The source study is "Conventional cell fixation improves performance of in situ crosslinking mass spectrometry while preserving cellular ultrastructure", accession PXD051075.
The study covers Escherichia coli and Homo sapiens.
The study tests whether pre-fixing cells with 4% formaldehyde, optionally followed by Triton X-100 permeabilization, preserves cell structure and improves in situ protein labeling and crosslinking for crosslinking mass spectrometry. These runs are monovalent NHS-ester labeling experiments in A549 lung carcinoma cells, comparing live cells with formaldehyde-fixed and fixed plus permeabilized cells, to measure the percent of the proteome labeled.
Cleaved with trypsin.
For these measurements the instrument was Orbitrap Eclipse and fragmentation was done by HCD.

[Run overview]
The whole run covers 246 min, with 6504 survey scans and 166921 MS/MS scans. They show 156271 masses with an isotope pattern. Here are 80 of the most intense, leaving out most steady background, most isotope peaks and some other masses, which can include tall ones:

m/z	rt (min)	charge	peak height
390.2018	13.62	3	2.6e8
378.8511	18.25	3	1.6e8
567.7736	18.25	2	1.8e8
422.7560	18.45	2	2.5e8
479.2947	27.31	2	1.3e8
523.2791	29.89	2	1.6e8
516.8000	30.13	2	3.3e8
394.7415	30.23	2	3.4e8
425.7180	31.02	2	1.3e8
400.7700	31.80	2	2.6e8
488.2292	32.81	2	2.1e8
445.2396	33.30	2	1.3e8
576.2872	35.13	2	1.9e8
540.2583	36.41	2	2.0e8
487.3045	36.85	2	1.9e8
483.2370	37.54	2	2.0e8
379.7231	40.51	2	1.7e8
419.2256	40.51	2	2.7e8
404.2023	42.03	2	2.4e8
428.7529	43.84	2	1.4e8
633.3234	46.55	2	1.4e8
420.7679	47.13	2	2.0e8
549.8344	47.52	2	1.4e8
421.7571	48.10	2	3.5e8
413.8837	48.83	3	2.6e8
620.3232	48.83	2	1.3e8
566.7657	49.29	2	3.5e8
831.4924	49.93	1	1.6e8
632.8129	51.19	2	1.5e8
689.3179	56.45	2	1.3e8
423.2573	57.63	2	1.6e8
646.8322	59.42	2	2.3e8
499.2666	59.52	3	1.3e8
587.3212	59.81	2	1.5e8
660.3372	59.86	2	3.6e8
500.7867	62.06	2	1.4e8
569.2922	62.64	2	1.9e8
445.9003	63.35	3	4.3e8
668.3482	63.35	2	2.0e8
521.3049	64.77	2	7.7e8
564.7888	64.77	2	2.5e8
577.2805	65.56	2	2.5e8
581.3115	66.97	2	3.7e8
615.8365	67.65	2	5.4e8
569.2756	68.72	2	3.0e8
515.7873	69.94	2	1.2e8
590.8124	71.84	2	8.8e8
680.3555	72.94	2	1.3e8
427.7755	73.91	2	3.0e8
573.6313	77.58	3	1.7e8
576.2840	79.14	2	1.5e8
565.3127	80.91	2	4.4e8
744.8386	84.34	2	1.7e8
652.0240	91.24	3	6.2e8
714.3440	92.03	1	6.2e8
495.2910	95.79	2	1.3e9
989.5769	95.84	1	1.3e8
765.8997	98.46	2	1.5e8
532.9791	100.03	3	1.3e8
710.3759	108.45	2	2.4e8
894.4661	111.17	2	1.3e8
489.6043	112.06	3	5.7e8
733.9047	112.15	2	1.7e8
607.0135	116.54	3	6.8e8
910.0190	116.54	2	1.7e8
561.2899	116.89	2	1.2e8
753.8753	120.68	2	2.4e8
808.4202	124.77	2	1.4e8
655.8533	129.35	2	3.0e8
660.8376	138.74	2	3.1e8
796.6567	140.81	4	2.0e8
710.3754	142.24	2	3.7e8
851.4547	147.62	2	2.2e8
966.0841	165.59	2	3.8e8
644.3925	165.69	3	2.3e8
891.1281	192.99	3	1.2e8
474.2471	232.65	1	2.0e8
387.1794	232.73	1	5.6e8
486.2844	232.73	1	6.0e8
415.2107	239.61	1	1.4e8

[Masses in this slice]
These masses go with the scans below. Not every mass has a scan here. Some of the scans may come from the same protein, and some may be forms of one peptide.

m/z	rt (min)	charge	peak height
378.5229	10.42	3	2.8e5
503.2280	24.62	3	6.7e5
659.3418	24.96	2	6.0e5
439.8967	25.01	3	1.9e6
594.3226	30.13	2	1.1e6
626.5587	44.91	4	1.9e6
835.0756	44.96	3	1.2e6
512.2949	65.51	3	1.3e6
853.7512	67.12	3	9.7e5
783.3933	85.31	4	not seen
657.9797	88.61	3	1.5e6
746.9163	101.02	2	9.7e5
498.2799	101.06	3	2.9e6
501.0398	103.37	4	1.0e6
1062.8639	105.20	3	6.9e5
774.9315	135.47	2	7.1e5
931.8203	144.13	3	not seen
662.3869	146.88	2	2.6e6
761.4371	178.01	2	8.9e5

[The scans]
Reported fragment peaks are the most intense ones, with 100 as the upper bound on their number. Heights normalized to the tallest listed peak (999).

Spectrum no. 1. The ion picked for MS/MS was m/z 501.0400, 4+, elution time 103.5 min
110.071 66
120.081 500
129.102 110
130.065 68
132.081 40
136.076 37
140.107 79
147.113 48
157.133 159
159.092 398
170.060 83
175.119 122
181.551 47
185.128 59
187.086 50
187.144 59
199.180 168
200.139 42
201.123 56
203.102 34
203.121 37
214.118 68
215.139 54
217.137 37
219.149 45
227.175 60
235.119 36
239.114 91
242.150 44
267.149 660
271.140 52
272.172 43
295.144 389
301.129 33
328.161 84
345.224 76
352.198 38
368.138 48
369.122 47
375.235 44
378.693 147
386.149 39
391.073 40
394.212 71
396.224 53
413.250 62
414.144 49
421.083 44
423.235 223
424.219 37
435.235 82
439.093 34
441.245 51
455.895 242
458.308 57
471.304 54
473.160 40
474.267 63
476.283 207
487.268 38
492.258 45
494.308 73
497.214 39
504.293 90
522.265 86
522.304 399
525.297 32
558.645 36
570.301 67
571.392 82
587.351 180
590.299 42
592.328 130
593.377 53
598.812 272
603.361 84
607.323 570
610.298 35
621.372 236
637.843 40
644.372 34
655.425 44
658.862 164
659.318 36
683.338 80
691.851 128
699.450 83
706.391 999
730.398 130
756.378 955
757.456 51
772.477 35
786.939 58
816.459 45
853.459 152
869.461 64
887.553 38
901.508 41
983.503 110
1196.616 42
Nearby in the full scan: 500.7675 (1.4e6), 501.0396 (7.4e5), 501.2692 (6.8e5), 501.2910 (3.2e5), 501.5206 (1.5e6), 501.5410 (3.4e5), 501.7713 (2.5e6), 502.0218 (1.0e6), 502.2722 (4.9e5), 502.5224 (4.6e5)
Call: LLTTIGKDLDFEK[Propionyl]AKPR
Est. probability: 35%
Not ruled out: -
Source protein: Eukaryotic translation initiation factor 4 gamma 1 (EIF4G1, Q04637) (or a close relative), if the peptide is right
Fragment matches: [(120.081, "immonium F"), (175.119, "y1"), (199.180, "a2"), (219.149, "y5^3"), (227.175, "b2"), (272.172, "y2"), (471.304, "y4"), (487.268, "y12^3"), (558.645, "y14^3"), (592.328, "y15^3"), (637.843, "y10^2"), (655.425, "y5"), (730.398, "y12^2"), (786.939, "y13^2")]

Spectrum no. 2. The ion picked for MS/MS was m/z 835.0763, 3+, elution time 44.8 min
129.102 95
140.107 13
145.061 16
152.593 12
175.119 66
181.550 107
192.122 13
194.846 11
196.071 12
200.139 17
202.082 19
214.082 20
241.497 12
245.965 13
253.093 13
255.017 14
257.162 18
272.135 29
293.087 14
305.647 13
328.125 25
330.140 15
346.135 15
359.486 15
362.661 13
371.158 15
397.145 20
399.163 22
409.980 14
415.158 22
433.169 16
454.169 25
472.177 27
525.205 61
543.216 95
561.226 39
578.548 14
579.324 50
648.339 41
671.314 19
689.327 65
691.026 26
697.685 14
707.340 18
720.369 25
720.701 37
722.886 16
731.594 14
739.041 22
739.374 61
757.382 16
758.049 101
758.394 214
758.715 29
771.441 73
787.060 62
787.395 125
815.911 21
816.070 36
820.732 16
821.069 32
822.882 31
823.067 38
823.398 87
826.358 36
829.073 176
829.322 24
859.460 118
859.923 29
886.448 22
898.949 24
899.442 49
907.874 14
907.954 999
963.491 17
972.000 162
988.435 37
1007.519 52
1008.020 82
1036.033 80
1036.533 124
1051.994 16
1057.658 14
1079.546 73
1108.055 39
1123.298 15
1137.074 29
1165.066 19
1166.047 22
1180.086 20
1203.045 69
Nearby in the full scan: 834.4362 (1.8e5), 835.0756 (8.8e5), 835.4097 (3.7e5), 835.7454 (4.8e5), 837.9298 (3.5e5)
Call: GSSGGSGAKPSDAASEAARPATSTLNR
Est. probability: 99%
Not ruled out: -
Source protein: Eukaryotic translation initiation factor 4 gamma 1 (EIF4G1, Q04637)
Fragment matches: [(145.061, "b2"), (175.119, "y1"), (200.139, "int. AK"), (202.082, "int. SGG"), (214.082, "b3-18"), (257.162, "int. GAK"), (272.135, "y2-17"), (328.125, "b5-18"), (346.135, "b5"), (371.158, "int. PSDA"), (415.158, "b6-18"), (433.169, "b6"), (472.177, "b7-18"), (543.216, "b8-18"), (561.226, "b8"), (579.324, "y11^2"), (671.314, "b9-18"), (689.327, "b9"), (722.886, "y14^2"), (758.049, "y24^3"), (758.394, "y15^2"), (787.060, "y25^3"), (787.395, "y25^3 isotope"), (815.911, "y16^2"), (816.070, "y26^3"), (822.882, "b19^2"), (829.073, "parent-18^3"), (859.460, "y8"), (898.949, "y18-18^2"), (899.442, "y18-17^2"), (907.954, "y18^2"), (963.491, "y19-17^2"), (972.000, "y19^2"), (988.435, "b12"), (1007.519, "y20^2"), (1008.020, "y20^2 isotope"), (1036.033, "y21^2"), (1036.533, "y21^2 isotope"), (1079.546, "y22^2"), (1108.055, "y23^2"), (1165.066, "b26^2"), (1180.086, "y25^2")]

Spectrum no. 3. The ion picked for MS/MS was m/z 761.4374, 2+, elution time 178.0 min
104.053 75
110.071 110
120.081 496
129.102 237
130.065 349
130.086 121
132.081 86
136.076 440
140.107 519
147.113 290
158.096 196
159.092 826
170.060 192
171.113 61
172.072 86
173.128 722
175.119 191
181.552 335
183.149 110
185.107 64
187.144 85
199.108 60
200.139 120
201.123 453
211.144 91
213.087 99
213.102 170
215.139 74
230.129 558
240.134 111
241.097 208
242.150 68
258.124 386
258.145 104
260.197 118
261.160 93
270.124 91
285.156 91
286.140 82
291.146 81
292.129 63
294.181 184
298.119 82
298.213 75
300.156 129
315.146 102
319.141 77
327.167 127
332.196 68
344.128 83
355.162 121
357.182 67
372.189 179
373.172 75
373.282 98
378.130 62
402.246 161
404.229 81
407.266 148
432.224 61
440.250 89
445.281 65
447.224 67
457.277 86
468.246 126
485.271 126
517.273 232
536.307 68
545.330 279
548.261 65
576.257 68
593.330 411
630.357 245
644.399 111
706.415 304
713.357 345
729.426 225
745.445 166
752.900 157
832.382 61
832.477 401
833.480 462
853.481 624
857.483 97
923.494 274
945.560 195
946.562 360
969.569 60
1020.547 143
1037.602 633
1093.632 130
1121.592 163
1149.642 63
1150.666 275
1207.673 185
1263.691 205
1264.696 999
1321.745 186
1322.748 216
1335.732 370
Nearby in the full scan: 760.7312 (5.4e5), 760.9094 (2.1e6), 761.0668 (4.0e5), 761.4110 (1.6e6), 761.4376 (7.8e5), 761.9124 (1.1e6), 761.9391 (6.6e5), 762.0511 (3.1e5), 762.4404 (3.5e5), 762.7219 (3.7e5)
Call: SLGNIK[Propionyl]FIGELFK
Est. probability: 80%
Not ruled out: SIGNIK[Propionyl]FIGELFK [10%]
Source protein: Eukaryotic translation initiation factor 4 gamma 1 (EIF4G1, Q04637) (or a close relative)
Fragment matches (top candidate): [(120.081, "immonium F"), (129.102, "y1-18"), (130.086, "y1-17"), (147.113, "y1"), (173.128, "a2"), (201.123, "b2"), (240.134, "b3-18"), (258.145, "b3"), (285.156, "int. LGN"), (294.181, "y2"), (300.156, "int. IGE"), (355.162, "b4-17"), (372.189, "b4"), (407.266, "y3"), (445.281, "int. IK[Propionyl]F"), (447.224, "int. FIGE"), (457.277, "a5"), (468.246, "b5-17"), (485.271, "b5"), (536.307, "y4"), (593.330, "y5"), (706.415, "y6"), (853.481, "y7"), (1037.602, "y8"), (1321.745, "y11"), (1322.748, "y11 isotope")]

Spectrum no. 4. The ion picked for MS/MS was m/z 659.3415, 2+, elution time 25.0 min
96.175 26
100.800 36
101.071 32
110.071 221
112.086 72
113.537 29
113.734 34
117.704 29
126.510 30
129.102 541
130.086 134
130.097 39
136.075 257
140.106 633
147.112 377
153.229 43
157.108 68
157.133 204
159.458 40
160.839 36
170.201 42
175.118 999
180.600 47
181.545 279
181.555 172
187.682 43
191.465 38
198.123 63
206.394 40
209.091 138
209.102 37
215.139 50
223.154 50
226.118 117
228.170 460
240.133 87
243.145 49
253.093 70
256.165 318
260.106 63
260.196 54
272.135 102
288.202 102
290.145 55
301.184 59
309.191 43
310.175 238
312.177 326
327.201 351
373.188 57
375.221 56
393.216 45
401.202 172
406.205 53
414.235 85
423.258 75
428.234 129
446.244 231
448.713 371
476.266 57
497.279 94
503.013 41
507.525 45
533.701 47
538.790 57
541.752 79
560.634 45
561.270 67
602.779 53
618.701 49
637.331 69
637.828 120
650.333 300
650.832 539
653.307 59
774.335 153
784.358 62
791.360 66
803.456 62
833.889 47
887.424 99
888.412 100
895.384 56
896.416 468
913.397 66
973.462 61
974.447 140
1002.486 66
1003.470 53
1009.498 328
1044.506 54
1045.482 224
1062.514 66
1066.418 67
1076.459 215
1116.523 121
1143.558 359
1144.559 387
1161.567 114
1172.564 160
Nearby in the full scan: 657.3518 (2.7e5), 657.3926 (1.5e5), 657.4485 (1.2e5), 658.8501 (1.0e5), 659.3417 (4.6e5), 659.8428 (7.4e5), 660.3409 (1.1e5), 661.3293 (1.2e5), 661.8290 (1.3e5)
Call: K[Propionyl]AASLTEDRDR
Est. probability: 90%
Not ruled out: -
Source protein: Eukaryotic translation initiation factor 4 gamma 1 (EIF4G1, Q04637)
Fragment matches: [(112.086, "immonium R-17"), (157.108, "y1-18"), (157.133, "a1"), (175.118, "y1"), (228.170, "a2"), (256.165, "b2"), (272.135, "y2-18"), (290.145, "y2"), (309.191, "b3-18"), (310.175, "b3-17"), (327.201, "b3"), (414.235, "b4"), (428.234, "y3-18"), (446.244, "y3"), (561.270, "y4"), (650.333, "parent-18^2"), (650.832, "parent-17^2"), (774.335, "y6-17"), (791.360, "y6"), (887.424, "y7-17"), (973.462, "y8-18"), (974.447, "y8-17"), (1044.506, "y9-18"), (1045.482, "y9-17"), (1062.514, "y9"), (1116.523, "y10-17"), (1143.558, "b10"), (1144.559, "b10 isotope")]

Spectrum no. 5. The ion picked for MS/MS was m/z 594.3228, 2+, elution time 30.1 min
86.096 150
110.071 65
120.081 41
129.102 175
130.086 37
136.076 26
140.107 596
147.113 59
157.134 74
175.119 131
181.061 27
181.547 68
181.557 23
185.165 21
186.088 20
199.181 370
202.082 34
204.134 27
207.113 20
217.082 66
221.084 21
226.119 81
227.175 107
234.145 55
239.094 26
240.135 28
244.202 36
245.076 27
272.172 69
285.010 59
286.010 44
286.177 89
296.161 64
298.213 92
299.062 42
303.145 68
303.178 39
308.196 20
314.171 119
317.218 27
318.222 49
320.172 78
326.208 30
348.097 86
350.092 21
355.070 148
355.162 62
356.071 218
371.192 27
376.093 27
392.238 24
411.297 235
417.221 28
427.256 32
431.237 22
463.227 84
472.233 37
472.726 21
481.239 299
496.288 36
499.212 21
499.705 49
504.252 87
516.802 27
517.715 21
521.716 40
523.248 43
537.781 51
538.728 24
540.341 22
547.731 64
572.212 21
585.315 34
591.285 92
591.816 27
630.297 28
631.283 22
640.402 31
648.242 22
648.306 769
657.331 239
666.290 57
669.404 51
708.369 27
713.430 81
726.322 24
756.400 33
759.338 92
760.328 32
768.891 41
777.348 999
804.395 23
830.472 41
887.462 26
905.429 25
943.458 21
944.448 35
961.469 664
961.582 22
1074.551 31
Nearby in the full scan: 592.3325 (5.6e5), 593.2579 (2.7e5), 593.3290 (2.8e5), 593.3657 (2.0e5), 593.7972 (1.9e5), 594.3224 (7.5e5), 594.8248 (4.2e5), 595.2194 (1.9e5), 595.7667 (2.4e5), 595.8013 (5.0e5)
Call: LLK[Propionyl]EGSSNQR
Est. probability: 90%
Not ruled out: -
Source protein: Eukaryotic translation initiation factor 4 gamma 1 (EIF4G1, Q04637)
Fragment matches: [(86.096, "immonium L/I"), (175.119, "y1"), (199.181, "a2"), (202.082, "int. SN"), (227.175, "b2"), (286.177, "int. K[Propionyl]E-28"), (296.161, "int. K[Propionyl]E-18"), (298.213, "int. LK[Propionyl]"), (303.178, "y2"), (314.171, "int. K[Propionyl]E"), (371.192, "int. K[Propionyl]EG"), (411.297, "b3"), (417.221, "y3"), (427.256, "int. LK[Propionyl]E"), (472.233, "y8-18^2"), (472.726, "y8-17^2"), (481.239, "y8^2"), (504.252, "y4"), (537.781, "y9^2"), (540.341, "b4"), (585.315, "parent-18^2"), (591.285, "y5"), (630.297, "y6-18"), (631.283, "y6-17"), (648.306, "y6"), (759.338, "y7-18"), (760.328, "y7-17"), (777.348, "y7"), (943.458, "y8-18"), (944.448, "y8-17"), (961.469, "y8"), (1074.551, "y9")]

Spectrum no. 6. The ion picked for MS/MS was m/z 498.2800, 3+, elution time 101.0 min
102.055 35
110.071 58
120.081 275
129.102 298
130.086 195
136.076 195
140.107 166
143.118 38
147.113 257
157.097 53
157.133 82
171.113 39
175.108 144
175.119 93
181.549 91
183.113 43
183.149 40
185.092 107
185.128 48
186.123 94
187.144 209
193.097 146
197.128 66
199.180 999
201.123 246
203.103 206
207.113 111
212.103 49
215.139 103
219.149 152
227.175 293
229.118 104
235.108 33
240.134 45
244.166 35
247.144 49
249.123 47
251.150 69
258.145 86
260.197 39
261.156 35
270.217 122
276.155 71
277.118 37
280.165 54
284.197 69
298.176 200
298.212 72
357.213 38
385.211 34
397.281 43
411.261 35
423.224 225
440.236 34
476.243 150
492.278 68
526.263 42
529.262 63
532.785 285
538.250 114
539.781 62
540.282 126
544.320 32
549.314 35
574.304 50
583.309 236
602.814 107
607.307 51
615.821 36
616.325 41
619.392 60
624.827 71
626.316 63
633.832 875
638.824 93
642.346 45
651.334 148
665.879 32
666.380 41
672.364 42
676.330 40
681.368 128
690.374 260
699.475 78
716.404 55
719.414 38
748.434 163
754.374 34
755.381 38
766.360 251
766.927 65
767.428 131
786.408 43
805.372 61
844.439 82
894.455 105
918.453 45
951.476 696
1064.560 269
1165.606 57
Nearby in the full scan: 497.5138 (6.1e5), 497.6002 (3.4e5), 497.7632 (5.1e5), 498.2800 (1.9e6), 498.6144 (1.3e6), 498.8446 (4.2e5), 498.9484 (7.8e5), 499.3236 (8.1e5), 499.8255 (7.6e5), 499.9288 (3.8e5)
Call: LLTTIGKDLDFEK
Est. probability: 99%
Not ruled out: -
Source protein: Eukaryotic translation initiation factor 4 gamma 1 (EIF4G1, Q04637) (or a close relative)
Fragment matches: [(102.055, "immonium E"), (120.081, "immonium F"), (129.102, "y1-18"), (130.086, "y1-17"), (143.118, "int. IG-28"), (147.113, "y1"), (171.113, "int. IG"), (175.108, "int. TT-28"), (185.092, "int. TT-18"), (186.123, "int. GK"), (187.144, "int. LT-28"), (197.128, "int. LT-18"), (199.180, "a2"), (201.123, "int. DL-28"), (203.103, "int. TT"), (215.139, "int. LT"), (227.175, "b2"), (229.118, "int. DL"), (249.123, "int. FE-28"), (258.145, "y2-18"), (276.155, "y2"), (277.118, "int. FE"), (357.213, "int. KDL"), (411.261, "b4-18"), (423.224, "y3"), (476.243, "y8^2"), (492.278, "parent-18^3"), (532.785, "y9^2"), (538.250, "y4"), (574.304, "y10-18^2"), (583.309, "y10^2"), (624.827, "y11-18^2"), (633.832, "y11^2"), (651.334, "y5"), (681.368, "y12-18^2"), (690.374, "y12^2"), (766.360, "y6"), (894.455, "y7"), (951.476, "y8"), (1064.560, "y9"), (1165.606, "y10")]

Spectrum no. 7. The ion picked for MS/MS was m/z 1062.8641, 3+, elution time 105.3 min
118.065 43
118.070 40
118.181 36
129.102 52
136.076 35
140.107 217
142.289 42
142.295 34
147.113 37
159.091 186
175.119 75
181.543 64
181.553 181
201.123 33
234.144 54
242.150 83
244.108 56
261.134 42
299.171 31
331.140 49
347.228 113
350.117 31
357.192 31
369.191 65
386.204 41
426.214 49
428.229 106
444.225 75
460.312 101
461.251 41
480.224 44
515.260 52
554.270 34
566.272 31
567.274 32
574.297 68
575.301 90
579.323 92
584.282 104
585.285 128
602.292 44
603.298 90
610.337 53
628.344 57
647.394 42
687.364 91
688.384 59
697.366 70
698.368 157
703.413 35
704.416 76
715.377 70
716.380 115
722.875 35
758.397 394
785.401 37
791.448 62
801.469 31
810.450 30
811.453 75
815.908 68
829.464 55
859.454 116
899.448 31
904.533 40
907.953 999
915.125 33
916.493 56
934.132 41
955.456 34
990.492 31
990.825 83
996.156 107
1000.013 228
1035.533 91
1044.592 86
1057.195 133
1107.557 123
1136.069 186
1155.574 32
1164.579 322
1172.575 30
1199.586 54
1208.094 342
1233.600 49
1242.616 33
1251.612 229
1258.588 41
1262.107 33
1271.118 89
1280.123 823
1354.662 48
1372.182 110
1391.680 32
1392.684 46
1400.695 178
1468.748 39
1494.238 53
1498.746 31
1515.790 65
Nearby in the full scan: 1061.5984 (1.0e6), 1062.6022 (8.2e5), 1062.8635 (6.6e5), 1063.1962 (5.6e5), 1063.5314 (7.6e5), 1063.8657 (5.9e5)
Against scan 2, the neutral mass is about 683.36 Da heavier. Recurring here: scan 2's y1, y11^2, y14^2, y15^2, y16^2 and y18^2.
Call: LSWGK[Propionyl]GSSGGSGAK[Propionyl]PSDAASEAARPATSTLNR
Est. probability: 90%
Not ruled out: -
Source protein: Eukaryotic translation initiation factor 4 gamma 1 (EIF4G1, Q04637)
Fragment matches: [(159.091, "immonium W"), (175.119, "y1"), (201.123, "b2"), (242.150, "int. GK[Propionyl]"), (244.108, "int. WG"), (299.171, "int. GK[Propionyl]G"), (331.140, "int. SWG"), (369.191, "b3-18"), (386.204, "int. GK[Propionyl]GS"), (426.214, "b4-18"), (428.229, "int. WGK[Propionyl]"), (444.225, "b4"), (515.260, "int. SWGK[Propionyl]"), (579.323, "y11^2"), (610.337, "b5-18"), (628.344, "b5"), (687.364, "y13^2"), (722.875, "y14^2"), (758.397, "y15^2"), (815.908, "y16^2"), (899.448, "y18-17^2"), (907.953, "y18^2"), (934.132, "y29^3"), (955.456, "b10-18"), (996.156, "y30^3"), (1000.013, "y19^2"), (1035.533, "y20^2"), (1057.195, "parent-17^3"), (1107.557, "y22^2"), (1136.069, "y23^2"), (1199.586, "y25-17^2"), (1208.094, "y25^2"), (1242.616, "y26-18^2"), (1251.612, "y26^2"), (1271.118, "y27-18^2"), (1280.123, "y27^2"), (1354.662, "b14-18"), (1372.182, "y28^2"), (1391.680, "y29-18^2"), (1400.695, "y29^2"), (1515.790, "y15")]

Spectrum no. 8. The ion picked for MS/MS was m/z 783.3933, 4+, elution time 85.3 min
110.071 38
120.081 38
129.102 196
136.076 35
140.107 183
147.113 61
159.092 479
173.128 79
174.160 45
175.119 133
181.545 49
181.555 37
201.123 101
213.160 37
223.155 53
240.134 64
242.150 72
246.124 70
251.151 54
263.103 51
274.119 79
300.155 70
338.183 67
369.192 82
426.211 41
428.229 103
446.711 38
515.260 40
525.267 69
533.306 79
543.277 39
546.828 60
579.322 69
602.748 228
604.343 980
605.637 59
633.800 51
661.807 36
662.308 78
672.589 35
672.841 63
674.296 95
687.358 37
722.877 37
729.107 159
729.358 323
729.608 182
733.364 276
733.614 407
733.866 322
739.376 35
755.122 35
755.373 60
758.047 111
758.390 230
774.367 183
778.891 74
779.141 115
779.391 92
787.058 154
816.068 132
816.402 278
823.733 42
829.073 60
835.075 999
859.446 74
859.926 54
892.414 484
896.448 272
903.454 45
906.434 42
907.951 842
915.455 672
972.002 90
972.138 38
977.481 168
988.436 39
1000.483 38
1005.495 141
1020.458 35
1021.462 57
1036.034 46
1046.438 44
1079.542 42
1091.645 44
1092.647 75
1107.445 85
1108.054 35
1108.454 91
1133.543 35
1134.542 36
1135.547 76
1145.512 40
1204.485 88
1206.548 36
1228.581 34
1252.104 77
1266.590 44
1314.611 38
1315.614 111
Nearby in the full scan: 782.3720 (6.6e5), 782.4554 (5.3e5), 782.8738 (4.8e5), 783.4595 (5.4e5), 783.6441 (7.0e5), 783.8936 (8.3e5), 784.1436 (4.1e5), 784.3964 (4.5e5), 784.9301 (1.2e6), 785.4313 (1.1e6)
Against scan 7, the neutral mass is about 56.03 Da lighter. The peaks in common include that scan's b2, y1, y11^2, y13^2, y14^2, y15^2 and y18^2. Moved by the same mass, divided by the ion's charge: scan 7's y19^2 to 972.002, y22^2 to 1079.542, y23^2 to 1108.054, y27^2 to 1252.104, y29^3 to 915.455.
Call: LSWGK[Propionyl]GSSGGSGAKPSDAASEAARPATSTLNR
Est. probability: 90%
Not ruled out: -
Source protein: Eukaryotic translation initiation factor 4 gamma 1 (EIF4G1, Q04637)
Fragment matches: [(159.092, "immonium W"), (173.128, "a2"), (175.119, "y1"), (201.123, "b2"), (242.150, "int. GK[Propionyl]"), (246.124, "int. SW-28"), (274.119, "int. SW"), (369.192, "b3-18"), (426.211, "b4-18"), (428.229, "int. WGK[Propionyl]"), (515.260, "int. SWGK[Propionyl]"), (579.322, "y11^2"), (605.637, "y18^3"), (687.358, "y13^2"), (722.877, "y14^2"), (733.364, "y30^4"), (733.614, "y30^4 isotope"), (733.866, "y30^4 2nd isotope"), (755.122, "y31^4"), (755.373, "b7-17"), (758.390, "y15^2"), (778.891, "parent-18^4"), (779.141, "parent-17^4"), (779.391, "parent-17^4 isotope"), (787.058, "y25^3"), (816.068, "y26^3"), (816.402, "y26^3 isotope"), (835.075, "y27^3"), (896.448, "y28^3"), (907.951, "y18^2"), (915.455, "y29^3"), (972.002, "y19^2"), (977.481, "y30^3"), (1036.034, "y21^2"), (1079.542, "y22^2"), (1108.054, "y23^2"), (1252.104, "y27^2")]

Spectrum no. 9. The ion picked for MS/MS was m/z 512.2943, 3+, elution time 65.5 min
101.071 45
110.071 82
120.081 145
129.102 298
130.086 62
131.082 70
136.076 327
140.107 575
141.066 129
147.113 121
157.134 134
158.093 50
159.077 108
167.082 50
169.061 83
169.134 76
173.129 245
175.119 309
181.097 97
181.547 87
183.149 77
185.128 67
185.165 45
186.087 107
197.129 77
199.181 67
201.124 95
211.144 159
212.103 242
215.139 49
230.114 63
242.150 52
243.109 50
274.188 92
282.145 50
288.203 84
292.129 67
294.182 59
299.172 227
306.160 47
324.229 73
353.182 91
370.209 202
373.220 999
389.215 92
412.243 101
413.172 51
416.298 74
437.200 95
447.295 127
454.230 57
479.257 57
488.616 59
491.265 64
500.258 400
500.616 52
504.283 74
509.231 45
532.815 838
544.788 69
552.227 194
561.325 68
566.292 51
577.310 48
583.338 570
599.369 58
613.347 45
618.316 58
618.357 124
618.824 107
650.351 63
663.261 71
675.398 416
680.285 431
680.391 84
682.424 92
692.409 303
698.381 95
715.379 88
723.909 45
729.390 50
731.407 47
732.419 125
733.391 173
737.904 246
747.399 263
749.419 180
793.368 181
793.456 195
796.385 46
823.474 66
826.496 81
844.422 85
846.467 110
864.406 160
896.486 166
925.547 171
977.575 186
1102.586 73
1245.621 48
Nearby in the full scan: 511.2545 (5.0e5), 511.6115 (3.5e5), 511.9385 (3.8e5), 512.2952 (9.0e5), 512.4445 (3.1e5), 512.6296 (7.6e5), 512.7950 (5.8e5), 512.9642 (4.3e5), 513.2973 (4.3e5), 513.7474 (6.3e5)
Call: ANK[Propionyl]TPLRPLDPTR
Est. probability: 90%
Not ruled out: -
Source protein: Eukaryotic translation initiation factor 4 gamma 1 (EIF4G1, Q04637)
Fragment matches: [(158.093, "a2"), (169.061, "b2-17"), (175.119, "y1"), (186.087, "b2"), (353.182, "b3-17"), (370.209, "b3"), (373.220, "y3"), (454.230, "b4-17"), (488.616, "y12^3"), (532.815, "y9^2"), (583.338, "y10^2"), (675.398, "y11^2"), (692.409, "int. PLRPLD"), (698.381, "y6"), (723.909, "y12-17^2"), (732.419, "y12^2")]

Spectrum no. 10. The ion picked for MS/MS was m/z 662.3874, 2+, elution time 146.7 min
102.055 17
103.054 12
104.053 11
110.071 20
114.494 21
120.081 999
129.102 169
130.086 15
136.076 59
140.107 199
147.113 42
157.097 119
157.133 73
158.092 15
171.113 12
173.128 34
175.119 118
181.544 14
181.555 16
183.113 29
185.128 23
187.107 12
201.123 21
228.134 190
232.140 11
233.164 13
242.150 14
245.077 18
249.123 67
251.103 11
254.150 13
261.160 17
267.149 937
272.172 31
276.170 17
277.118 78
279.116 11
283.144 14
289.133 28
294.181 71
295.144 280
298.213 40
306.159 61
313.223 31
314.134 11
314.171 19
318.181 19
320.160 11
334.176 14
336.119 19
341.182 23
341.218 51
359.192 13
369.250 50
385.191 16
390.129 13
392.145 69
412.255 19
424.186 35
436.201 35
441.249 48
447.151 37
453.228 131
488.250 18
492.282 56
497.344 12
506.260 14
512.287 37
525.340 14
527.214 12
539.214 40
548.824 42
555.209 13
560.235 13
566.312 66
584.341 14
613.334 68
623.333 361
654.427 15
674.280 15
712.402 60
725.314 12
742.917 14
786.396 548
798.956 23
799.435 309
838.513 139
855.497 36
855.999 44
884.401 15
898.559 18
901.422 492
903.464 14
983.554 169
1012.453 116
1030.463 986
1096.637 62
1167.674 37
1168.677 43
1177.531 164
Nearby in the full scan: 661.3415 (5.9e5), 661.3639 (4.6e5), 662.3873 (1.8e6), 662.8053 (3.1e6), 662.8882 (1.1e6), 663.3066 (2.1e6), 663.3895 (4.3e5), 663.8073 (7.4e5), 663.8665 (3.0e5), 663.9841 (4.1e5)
Call: GVALK[Propionyl]SVTAFFK
Est. probability: 90%
Not ruled out: -
Source protein: Eukaryotic translation initiation factor 4 gamma 1 (EIF4G1, Q04637)
Fragment matches: [(120.081, "immonium F"), (129.102, "a2"), (130.086, "y1-17"), (147.113, "y1"), (157.097, "b2"), (228.134, "b3"), (276.170, "y2-18"), (294.181, "y2"), (313.223, "a4"), (320.160, "int. TAF"), (341.218, "b4"), (359.192, "int. SVTA"), (369.250, "int. ALK[Propionyl]"), (441.249, "y3"), (492.282, "y8^2"), (497.344, "a5"), (512.287, "y4"), (525.340, "b5"), (548.824, "y9^2"), (584.341, "y10^2"), (613.334, "y5"), (712.402, "y6"), (799.435, "y7"), (983.554, "y8"), (1096.637, "y9"), (1167.674, "y10"), (1168.677, "y10 isotope")]

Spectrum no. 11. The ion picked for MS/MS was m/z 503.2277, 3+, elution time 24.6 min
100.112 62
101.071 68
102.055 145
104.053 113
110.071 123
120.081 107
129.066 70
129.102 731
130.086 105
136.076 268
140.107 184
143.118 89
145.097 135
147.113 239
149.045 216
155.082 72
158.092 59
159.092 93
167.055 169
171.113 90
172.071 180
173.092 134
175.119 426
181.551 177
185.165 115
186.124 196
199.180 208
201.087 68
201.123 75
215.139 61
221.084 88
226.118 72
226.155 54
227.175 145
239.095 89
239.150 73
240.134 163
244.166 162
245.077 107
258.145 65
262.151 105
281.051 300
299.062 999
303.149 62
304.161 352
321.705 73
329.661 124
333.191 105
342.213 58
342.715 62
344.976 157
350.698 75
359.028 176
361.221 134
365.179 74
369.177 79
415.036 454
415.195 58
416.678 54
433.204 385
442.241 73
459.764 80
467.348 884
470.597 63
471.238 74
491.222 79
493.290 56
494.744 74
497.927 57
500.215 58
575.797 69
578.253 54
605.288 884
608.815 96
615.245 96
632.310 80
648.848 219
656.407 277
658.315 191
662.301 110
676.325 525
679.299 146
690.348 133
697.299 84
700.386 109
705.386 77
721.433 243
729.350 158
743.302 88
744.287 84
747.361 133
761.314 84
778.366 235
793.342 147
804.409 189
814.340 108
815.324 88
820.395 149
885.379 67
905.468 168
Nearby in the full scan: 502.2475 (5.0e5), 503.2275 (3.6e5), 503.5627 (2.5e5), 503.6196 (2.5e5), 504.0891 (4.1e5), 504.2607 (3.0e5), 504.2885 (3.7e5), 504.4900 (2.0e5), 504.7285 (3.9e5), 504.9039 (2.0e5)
Call: QKEMDEAATAEER
Est. probability: 99%
Not ruled out: -
Source protein: Eukaryotic translation initiation factor 4 gamma 1 (EIF4G1, Q04637)
Fragment matches: [(101.071, "a1"), (102.055, "immonium E"), (104.053, "immonium M"), (120.081, "b2-18^2"), (158.092, "y1-17"), (175.119, "y1"), (239.150, "b2-18"), (240.134, "b2-17"), (303.149, "y5^2"), (304.161, "y2"), (329.661, "y6-18^2"), (365.179, "y7-18^2"), (369.177, "b3-17"), (415.195, "y3-18"), (416.678, "b7^2"), (433.204, "y3"), (500.215, "b4-17"), (605.288, "y5"), (615.245, "b5-17"), (658.315, "y6-18"), (676.325, "y6"), (729.350, "y7-18"), (743.302, "b6-18"), (744.287, "b6-17"), (747.361, "y7"), (761.314, "b6"), (814.340, "b7-18"), (815.324, "b7-17"), (885.379, "b8-18")]

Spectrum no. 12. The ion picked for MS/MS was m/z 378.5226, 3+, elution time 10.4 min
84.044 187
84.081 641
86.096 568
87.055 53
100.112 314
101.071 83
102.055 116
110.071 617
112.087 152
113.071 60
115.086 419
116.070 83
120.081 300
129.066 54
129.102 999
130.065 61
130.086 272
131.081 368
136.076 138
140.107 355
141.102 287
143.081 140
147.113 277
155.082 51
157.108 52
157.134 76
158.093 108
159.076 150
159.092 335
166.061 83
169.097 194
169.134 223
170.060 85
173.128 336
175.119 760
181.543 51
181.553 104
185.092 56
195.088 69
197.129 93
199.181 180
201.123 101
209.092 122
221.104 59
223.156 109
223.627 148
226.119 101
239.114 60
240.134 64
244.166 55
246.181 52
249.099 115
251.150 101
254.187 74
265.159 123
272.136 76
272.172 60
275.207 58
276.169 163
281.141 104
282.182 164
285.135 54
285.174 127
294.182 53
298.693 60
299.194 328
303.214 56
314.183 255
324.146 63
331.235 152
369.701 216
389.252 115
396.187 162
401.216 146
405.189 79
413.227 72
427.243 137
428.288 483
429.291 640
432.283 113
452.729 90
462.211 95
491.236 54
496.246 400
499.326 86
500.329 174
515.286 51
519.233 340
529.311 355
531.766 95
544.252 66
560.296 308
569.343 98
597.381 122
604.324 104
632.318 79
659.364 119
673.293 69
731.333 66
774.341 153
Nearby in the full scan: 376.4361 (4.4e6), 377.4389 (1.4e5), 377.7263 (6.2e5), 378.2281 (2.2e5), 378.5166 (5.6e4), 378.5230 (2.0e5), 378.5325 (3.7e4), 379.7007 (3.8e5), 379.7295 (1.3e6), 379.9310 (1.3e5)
Call: AASLTEDRDR
Est. probability: 99%
Not ruled out: -
Source protein: Eukaryotic translation initiation factor 4 gamma 1 (EIF4G1, Q04637)
Fragment matches: [(84.044, "immonium E-18"), (86.096, "immonium L/I"), (102.055, "immonium E"), (112.087, "immonium R-17"), (115.086, "a2"), (143.081, "b2"), (157.108, "y1-18"), (158.093, "y1-17"), (175.119, "y1"), (223.627, "y3^2"), (272.136, "y2-18"), (281.141, "y4^2"), (396.187, "y6^2"), (452.729, "y7^2"), (496.246, "y8^2"), (531.766, "y9^2"), (544.252, "y4-17"), (673.293, "y5-17"), (774.341, "y6-17")]

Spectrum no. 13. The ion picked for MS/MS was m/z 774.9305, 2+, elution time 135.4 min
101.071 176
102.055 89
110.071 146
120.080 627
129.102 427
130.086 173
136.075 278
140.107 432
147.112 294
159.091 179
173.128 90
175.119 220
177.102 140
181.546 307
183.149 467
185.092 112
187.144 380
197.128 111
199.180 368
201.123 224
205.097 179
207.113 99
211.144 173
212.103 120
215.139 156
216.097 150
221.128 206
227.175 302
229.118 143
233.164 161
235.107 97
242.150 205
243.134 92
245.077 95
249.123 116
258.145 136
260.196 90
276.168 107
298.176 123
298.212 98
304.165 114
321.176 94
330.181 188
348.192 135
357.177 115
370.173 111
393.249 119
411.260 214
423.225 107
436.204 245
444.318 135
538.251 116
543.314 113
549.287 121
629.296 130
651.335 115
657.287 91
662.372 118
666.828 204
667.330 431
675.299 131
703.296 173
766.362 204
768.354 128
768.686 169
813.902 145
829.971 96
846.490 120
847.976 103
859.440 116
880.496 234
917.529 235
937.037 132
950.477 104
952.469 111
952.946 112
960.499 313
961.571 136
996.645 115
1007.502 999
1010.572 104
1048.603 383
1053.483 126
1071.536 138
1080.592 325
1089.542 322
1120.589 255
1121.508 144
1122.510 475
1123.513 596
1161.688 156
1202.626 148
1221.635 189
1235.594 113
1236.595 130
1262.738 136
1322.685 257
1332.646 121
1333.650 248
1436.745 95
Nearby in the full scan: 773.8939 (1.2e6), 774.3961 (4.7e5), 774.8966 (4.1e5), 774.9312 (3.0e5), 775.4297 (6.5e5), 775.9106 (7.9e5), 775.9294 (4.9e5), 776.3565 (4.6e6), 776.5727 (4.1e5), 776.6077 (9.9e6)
Relative to scan 6, this peptide measures about 56.03 Da heavier. Shared peaks include scan 6's b2, y1, y3, y4, y5 and y6. Moved by the same mass: that scan's y7 to 950.477, y8 to 1007.502, y9 to 1120.589, y10 to 1221.635.
Call: LLTTIGK[Propionyl]DLDFEK
Est. probability: 90%
Not ruled out: -
Source protein: Eukaryotic translation initiation factor 4 gamma 1 (EIF4G1, Q04637) (or a close relative)
Fragment matches: [(102.055, "immonium E"), (120.080, "immonium F"), (129.102, "y1-18"), (130.086, "y1-17"), (147.112, "y1"), (199.180, "a2"), (227.175, "b2"), (258.145, "y2-18"), (357.177, "int. GK[Propionyl]D"), (411.260, "b4-18"), (423.225, "y3"), (538.251, "y4"), (651.335, "y5"), (766.362, "y6"), (950.477, "y7"), (1007.502, "y8"), (1120.589, "y9"), (1221.635, "y10"), (1322.685, "y11")]

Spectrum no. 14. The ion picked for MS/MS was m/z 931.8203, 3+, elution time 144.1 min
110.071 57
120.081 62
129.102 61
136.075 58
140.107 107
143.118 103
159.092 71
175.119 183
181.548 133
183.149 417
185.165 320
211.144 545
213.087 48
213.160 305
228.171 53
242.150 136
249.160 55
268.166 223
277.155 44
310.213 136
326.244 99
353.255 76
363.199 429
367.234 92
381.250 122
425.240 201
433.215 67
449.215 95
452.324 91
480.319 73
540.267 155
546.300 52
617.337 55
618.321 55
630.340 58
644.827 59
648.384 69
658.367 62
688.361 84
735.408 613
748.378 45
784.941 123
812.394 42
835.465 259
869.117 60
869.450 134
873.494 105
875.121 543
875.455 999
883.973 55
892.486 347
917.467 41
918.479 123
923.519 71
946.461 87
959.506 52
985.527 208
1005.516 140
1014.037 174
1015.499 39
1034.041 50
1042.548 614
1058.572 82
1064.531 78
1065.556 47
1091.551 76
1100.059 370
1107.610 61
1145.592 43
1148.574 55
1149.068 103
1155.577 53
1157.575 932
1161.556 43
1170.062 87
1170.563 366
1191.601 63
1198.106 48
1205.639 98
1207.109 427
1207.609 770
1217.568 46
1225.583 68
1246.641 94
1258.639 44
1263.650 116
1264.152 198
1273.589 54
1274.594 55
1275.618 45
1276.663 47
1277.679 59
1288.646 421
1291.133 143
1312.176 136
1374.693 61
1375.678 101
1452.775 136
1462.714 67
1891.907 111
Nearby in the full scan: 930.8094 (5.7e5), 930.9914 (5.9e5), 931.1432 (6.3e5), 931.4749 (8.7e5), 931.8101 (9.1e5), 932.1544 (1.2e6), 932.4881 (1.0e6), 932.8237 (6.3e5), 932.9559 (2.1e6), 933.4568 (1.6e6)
Call: GLPLVDDGGWNTVPISK[Propionyl]GSRPIDTSR
Est. probability: 80%
Not ruled out: -
Source protein: Eukaryotic translation initiation factor 4 gamma 1 (EIF4G1, Q04637), if the peptide is right
Fragment matches: [(143.118, "a2"), (159.092, "immonium W"), (175.119, "y1"), (183.149, "int. LP-28"), (185.165, "int. LV-28"), (211.144, "int. LP"), (213.160, "int. LV"), (242.150, "int. K[Propionyl]G"), (268.166, "b3"), (310.213, "int. PLV"), (353.255, "a4"), (363.199, "y3"), (381.250, "b4"), (425.240, "int. PLVD"), (452.324, "a5"), (480.319, "b5"), (540.267, "int. PLVDD"), (630.340, "y11^2"), (688.361, "y6"), (735.408, "y13^2"), (784.941, "y14^2"), (835.465, "y15^2"), (875.121, "y24^3"), (875.455, "y24^3 isotope"), (883.973, "y16-17^2"), (892.486, "y16^2"), (985.527, "y17^2"), (1005.516, "y18-17^2"), (1014.037, "y18^2"), (1034.041, "y19-17^2"), (1042.548, "y19^2"), (1091.551, "y20-17^2"), (1100.059, "y20^2"), (1148.574, "y21-18^2"), (1149.068, "y21-17^2"), (1157.575, "y21^2"), (1198.106, "y22-18^2"), (1207.109, "y22^2"), (1207.609, "y22^2 isotope"), (1225.583, "b12"), (1263.650, "y23^2"), (1264.152, "y23^2 isotope"), (1312.176, "y24^2"), (1452.775, "y13-17")]

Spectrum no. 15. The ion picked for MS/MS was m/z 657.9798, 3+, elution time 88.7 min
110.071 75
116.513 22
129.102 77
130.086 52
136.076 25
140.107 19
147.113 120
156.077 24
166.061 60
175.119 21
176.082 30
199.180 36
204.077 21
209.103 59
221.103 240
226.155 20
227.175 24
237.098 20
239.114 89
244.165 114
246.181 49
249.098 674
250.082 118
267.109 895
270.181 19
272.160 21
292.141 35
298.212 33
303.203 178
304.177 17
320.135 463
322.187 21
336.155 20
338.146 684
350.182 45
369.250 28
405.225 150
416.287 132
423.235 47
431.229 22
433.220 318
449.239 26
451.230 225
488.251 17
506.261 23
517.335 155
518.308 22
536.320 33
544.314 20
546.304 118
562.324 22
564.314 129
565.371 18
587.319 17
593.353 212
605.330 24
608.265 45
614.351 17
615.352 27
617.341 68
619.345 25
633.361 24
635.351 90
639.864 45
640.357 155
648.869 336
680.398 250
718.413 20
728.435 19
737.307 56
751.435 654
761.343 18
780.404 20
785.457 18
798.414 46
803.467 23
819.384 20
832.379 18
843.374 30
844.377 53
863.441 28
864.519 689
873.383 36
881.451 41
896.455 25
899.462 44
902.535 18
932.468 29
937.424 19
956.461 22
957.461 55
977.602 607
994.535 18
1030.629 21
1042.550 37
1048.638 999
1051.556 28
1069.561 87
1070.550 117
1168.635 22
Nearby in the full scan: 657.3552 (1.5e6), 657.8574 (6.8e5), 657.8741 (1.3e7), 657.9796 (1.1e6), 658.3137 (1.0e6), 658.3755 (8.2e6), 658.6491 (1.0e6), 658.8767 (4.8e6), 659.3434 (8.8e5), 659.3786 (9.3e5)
Call: unassigned

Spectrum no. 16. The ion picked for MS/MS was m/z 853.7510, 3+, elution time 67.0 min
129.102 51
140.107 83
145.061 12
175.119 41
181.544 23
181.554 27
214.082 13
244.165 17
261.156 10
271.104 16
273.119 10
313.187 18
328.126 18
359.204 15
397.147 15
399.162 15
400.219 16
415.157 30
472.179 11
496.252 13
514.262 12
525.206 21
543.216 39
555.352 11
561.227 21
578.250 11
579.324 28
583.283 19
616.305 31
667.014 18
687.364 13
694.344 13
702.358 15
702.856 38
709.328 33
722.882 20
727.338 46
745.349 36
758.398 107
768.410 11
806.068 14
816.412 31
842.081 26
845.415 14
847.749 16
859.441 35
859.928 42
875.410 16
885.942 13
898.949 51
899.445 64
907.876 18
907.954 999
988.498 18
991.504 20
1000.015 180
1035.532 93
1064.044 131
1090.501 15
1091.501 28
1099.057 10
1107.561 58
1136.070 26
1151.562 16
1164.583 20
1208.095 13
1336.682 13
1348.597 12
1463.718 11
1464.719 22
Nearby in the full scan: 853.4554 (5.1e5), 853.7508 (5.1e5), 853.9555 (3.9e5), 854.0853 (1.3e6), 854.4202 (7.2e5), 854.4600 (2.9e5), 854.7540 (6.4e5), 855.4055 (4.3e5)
Relative to scan 2, this peptide measures about 56.02 Da heavier. Recurring here: that scan's b2, b8, y1, y11^2, y14^2, y15^2 and y18^2. Moved by the same mass, divided by the ion's charge: scan 2's b9 to 745.349, y19^2 to 1000.015, y20^2 to 1035.532, y21^2 to 1064.044, y22^2 to 1107.561.
Call: GSSGGSGAK[Propionyl]PSDAASEAARPATSTLNR
Est. probability: 90%
Not ruled out: -
Source protein: Eukaryotic translation initiation factor 4 gamma 1 (EIF4G1, Q04637)
Fragment matches: [(145.061, "b2"), (175.119, "y1"), (214.082, "b3-18"), (271.104, "b4-18"), (273.119, "int. GSGA"), (313.187, "int. GAK[Propionyl]"), (328.126, "b5-18"), (400.219, "int. SGAK[Propionyl]"), (415.157, "b6-18"), (472.179, "b7-18"), (543.216, "b8-18"), (561.227, "b8"), (579.324, "y11^2"), (687.364, "y13^2"), (722.882, "y14^2"), (727.338, "b9-18"), (745.349, "b9"), (758.398, "y15^2"), (847.749, "parent-18^3"), (898.949, "y18-18^2"), (899.445, "y18-17^2"), (907.954, "y18^2"), (991.504, "y19-17^2"), (1000.015, "y19^2"), (1035.532, "y20^2"), (1064.044, "y21^2"), (1099.057, "y22-17^2"), (1107.561, "y22^2"), (1136.070, "y23^2"), (1164.583, "y24^2"), (1208.095, "y25^2")]

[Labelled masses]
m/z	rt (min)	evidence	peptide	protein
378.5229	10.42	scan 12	AASLTEDRDR	EIF4G1
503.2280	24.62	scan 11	QKEMDEAATAEER	EIF4G1
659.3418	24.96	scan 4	K[Propionyl]AASLTEDRDR	EIF4G1
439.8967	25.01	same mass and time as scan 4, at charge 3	K[Propionyl]AASLTEDRDR	EIF4G1
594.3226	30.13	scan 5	LLK[Propionyl]EGSSNQR	EIF4G1
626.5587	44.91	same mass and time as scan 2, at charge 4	GSSGGSGAKPSDAASEAARPATSTLNR	EIF4G1
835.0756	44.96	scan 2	GSSGGSGAKPSDAASEAARPATSTLNR	EIF4G1
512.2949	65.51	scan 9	ANK[Propionyl]TPLRPLDPTR	EIF4G1
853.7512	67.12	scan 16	GSSGGSGAK[Propionyl]PSDAASEAARPATSTLNR	EIF4G1
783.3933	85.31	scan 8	LSWGK[Propionyl]GSSGGSGAKPSDAASEAARPATSTLNR	EIF4G1
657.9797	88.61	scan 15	unlabelled	-
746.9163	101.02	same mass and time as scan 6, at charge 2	LLTTIGKDLDFEK	EIF4G1 (or a close relative)
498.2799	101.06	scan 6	LLTTIGKDLDFEK	EIF4G1 (or a close relative)
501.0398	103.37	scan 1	LLTTIGKDLDFEK[Propionyl]AKPR (only a guess)	EIF4G1 (or a close relative), if the peptide is right
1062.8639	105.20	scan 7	LSWGK[Propionyl]GSSGGSGAK[Propionyl]PSDAASEAARPATSTLNR	EIF4G1
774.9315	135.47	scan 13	LLTTIGK[Propionyl]DLDFEK	EIF4G1 (or a close relative)
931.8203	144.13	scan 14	GLPLVDDGGWNTVPISK[Propionyl]GSRPIDTSR (uncertain)	EIF4G1, if the peptide is right
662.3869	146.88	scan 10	GVALK[Propionyl]SVTAFFK	EIF4G1
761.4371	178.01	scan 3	SLGNIK[Propionyl]FIGELFK (I or L uncertain)	EIF4G1 (or a close relative)

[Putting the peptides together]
- Scans 2, 3, 4, 5, 6, 7, 8, 9, 10, 11, 12, 13 and 16: 10 peptides of Eukaryotic translation initiation factor 4 gamma 1 (EIF4G1, Q04637). These scans cover residues 644-656, 865-877, 895-907, 938-950, 1091-1122, 1206-1216, 1450-1459 and 1576-1587 of its 1599 residues. 2 of the peptides could also come from a close relative. Scans 1 and 14 may belong here too.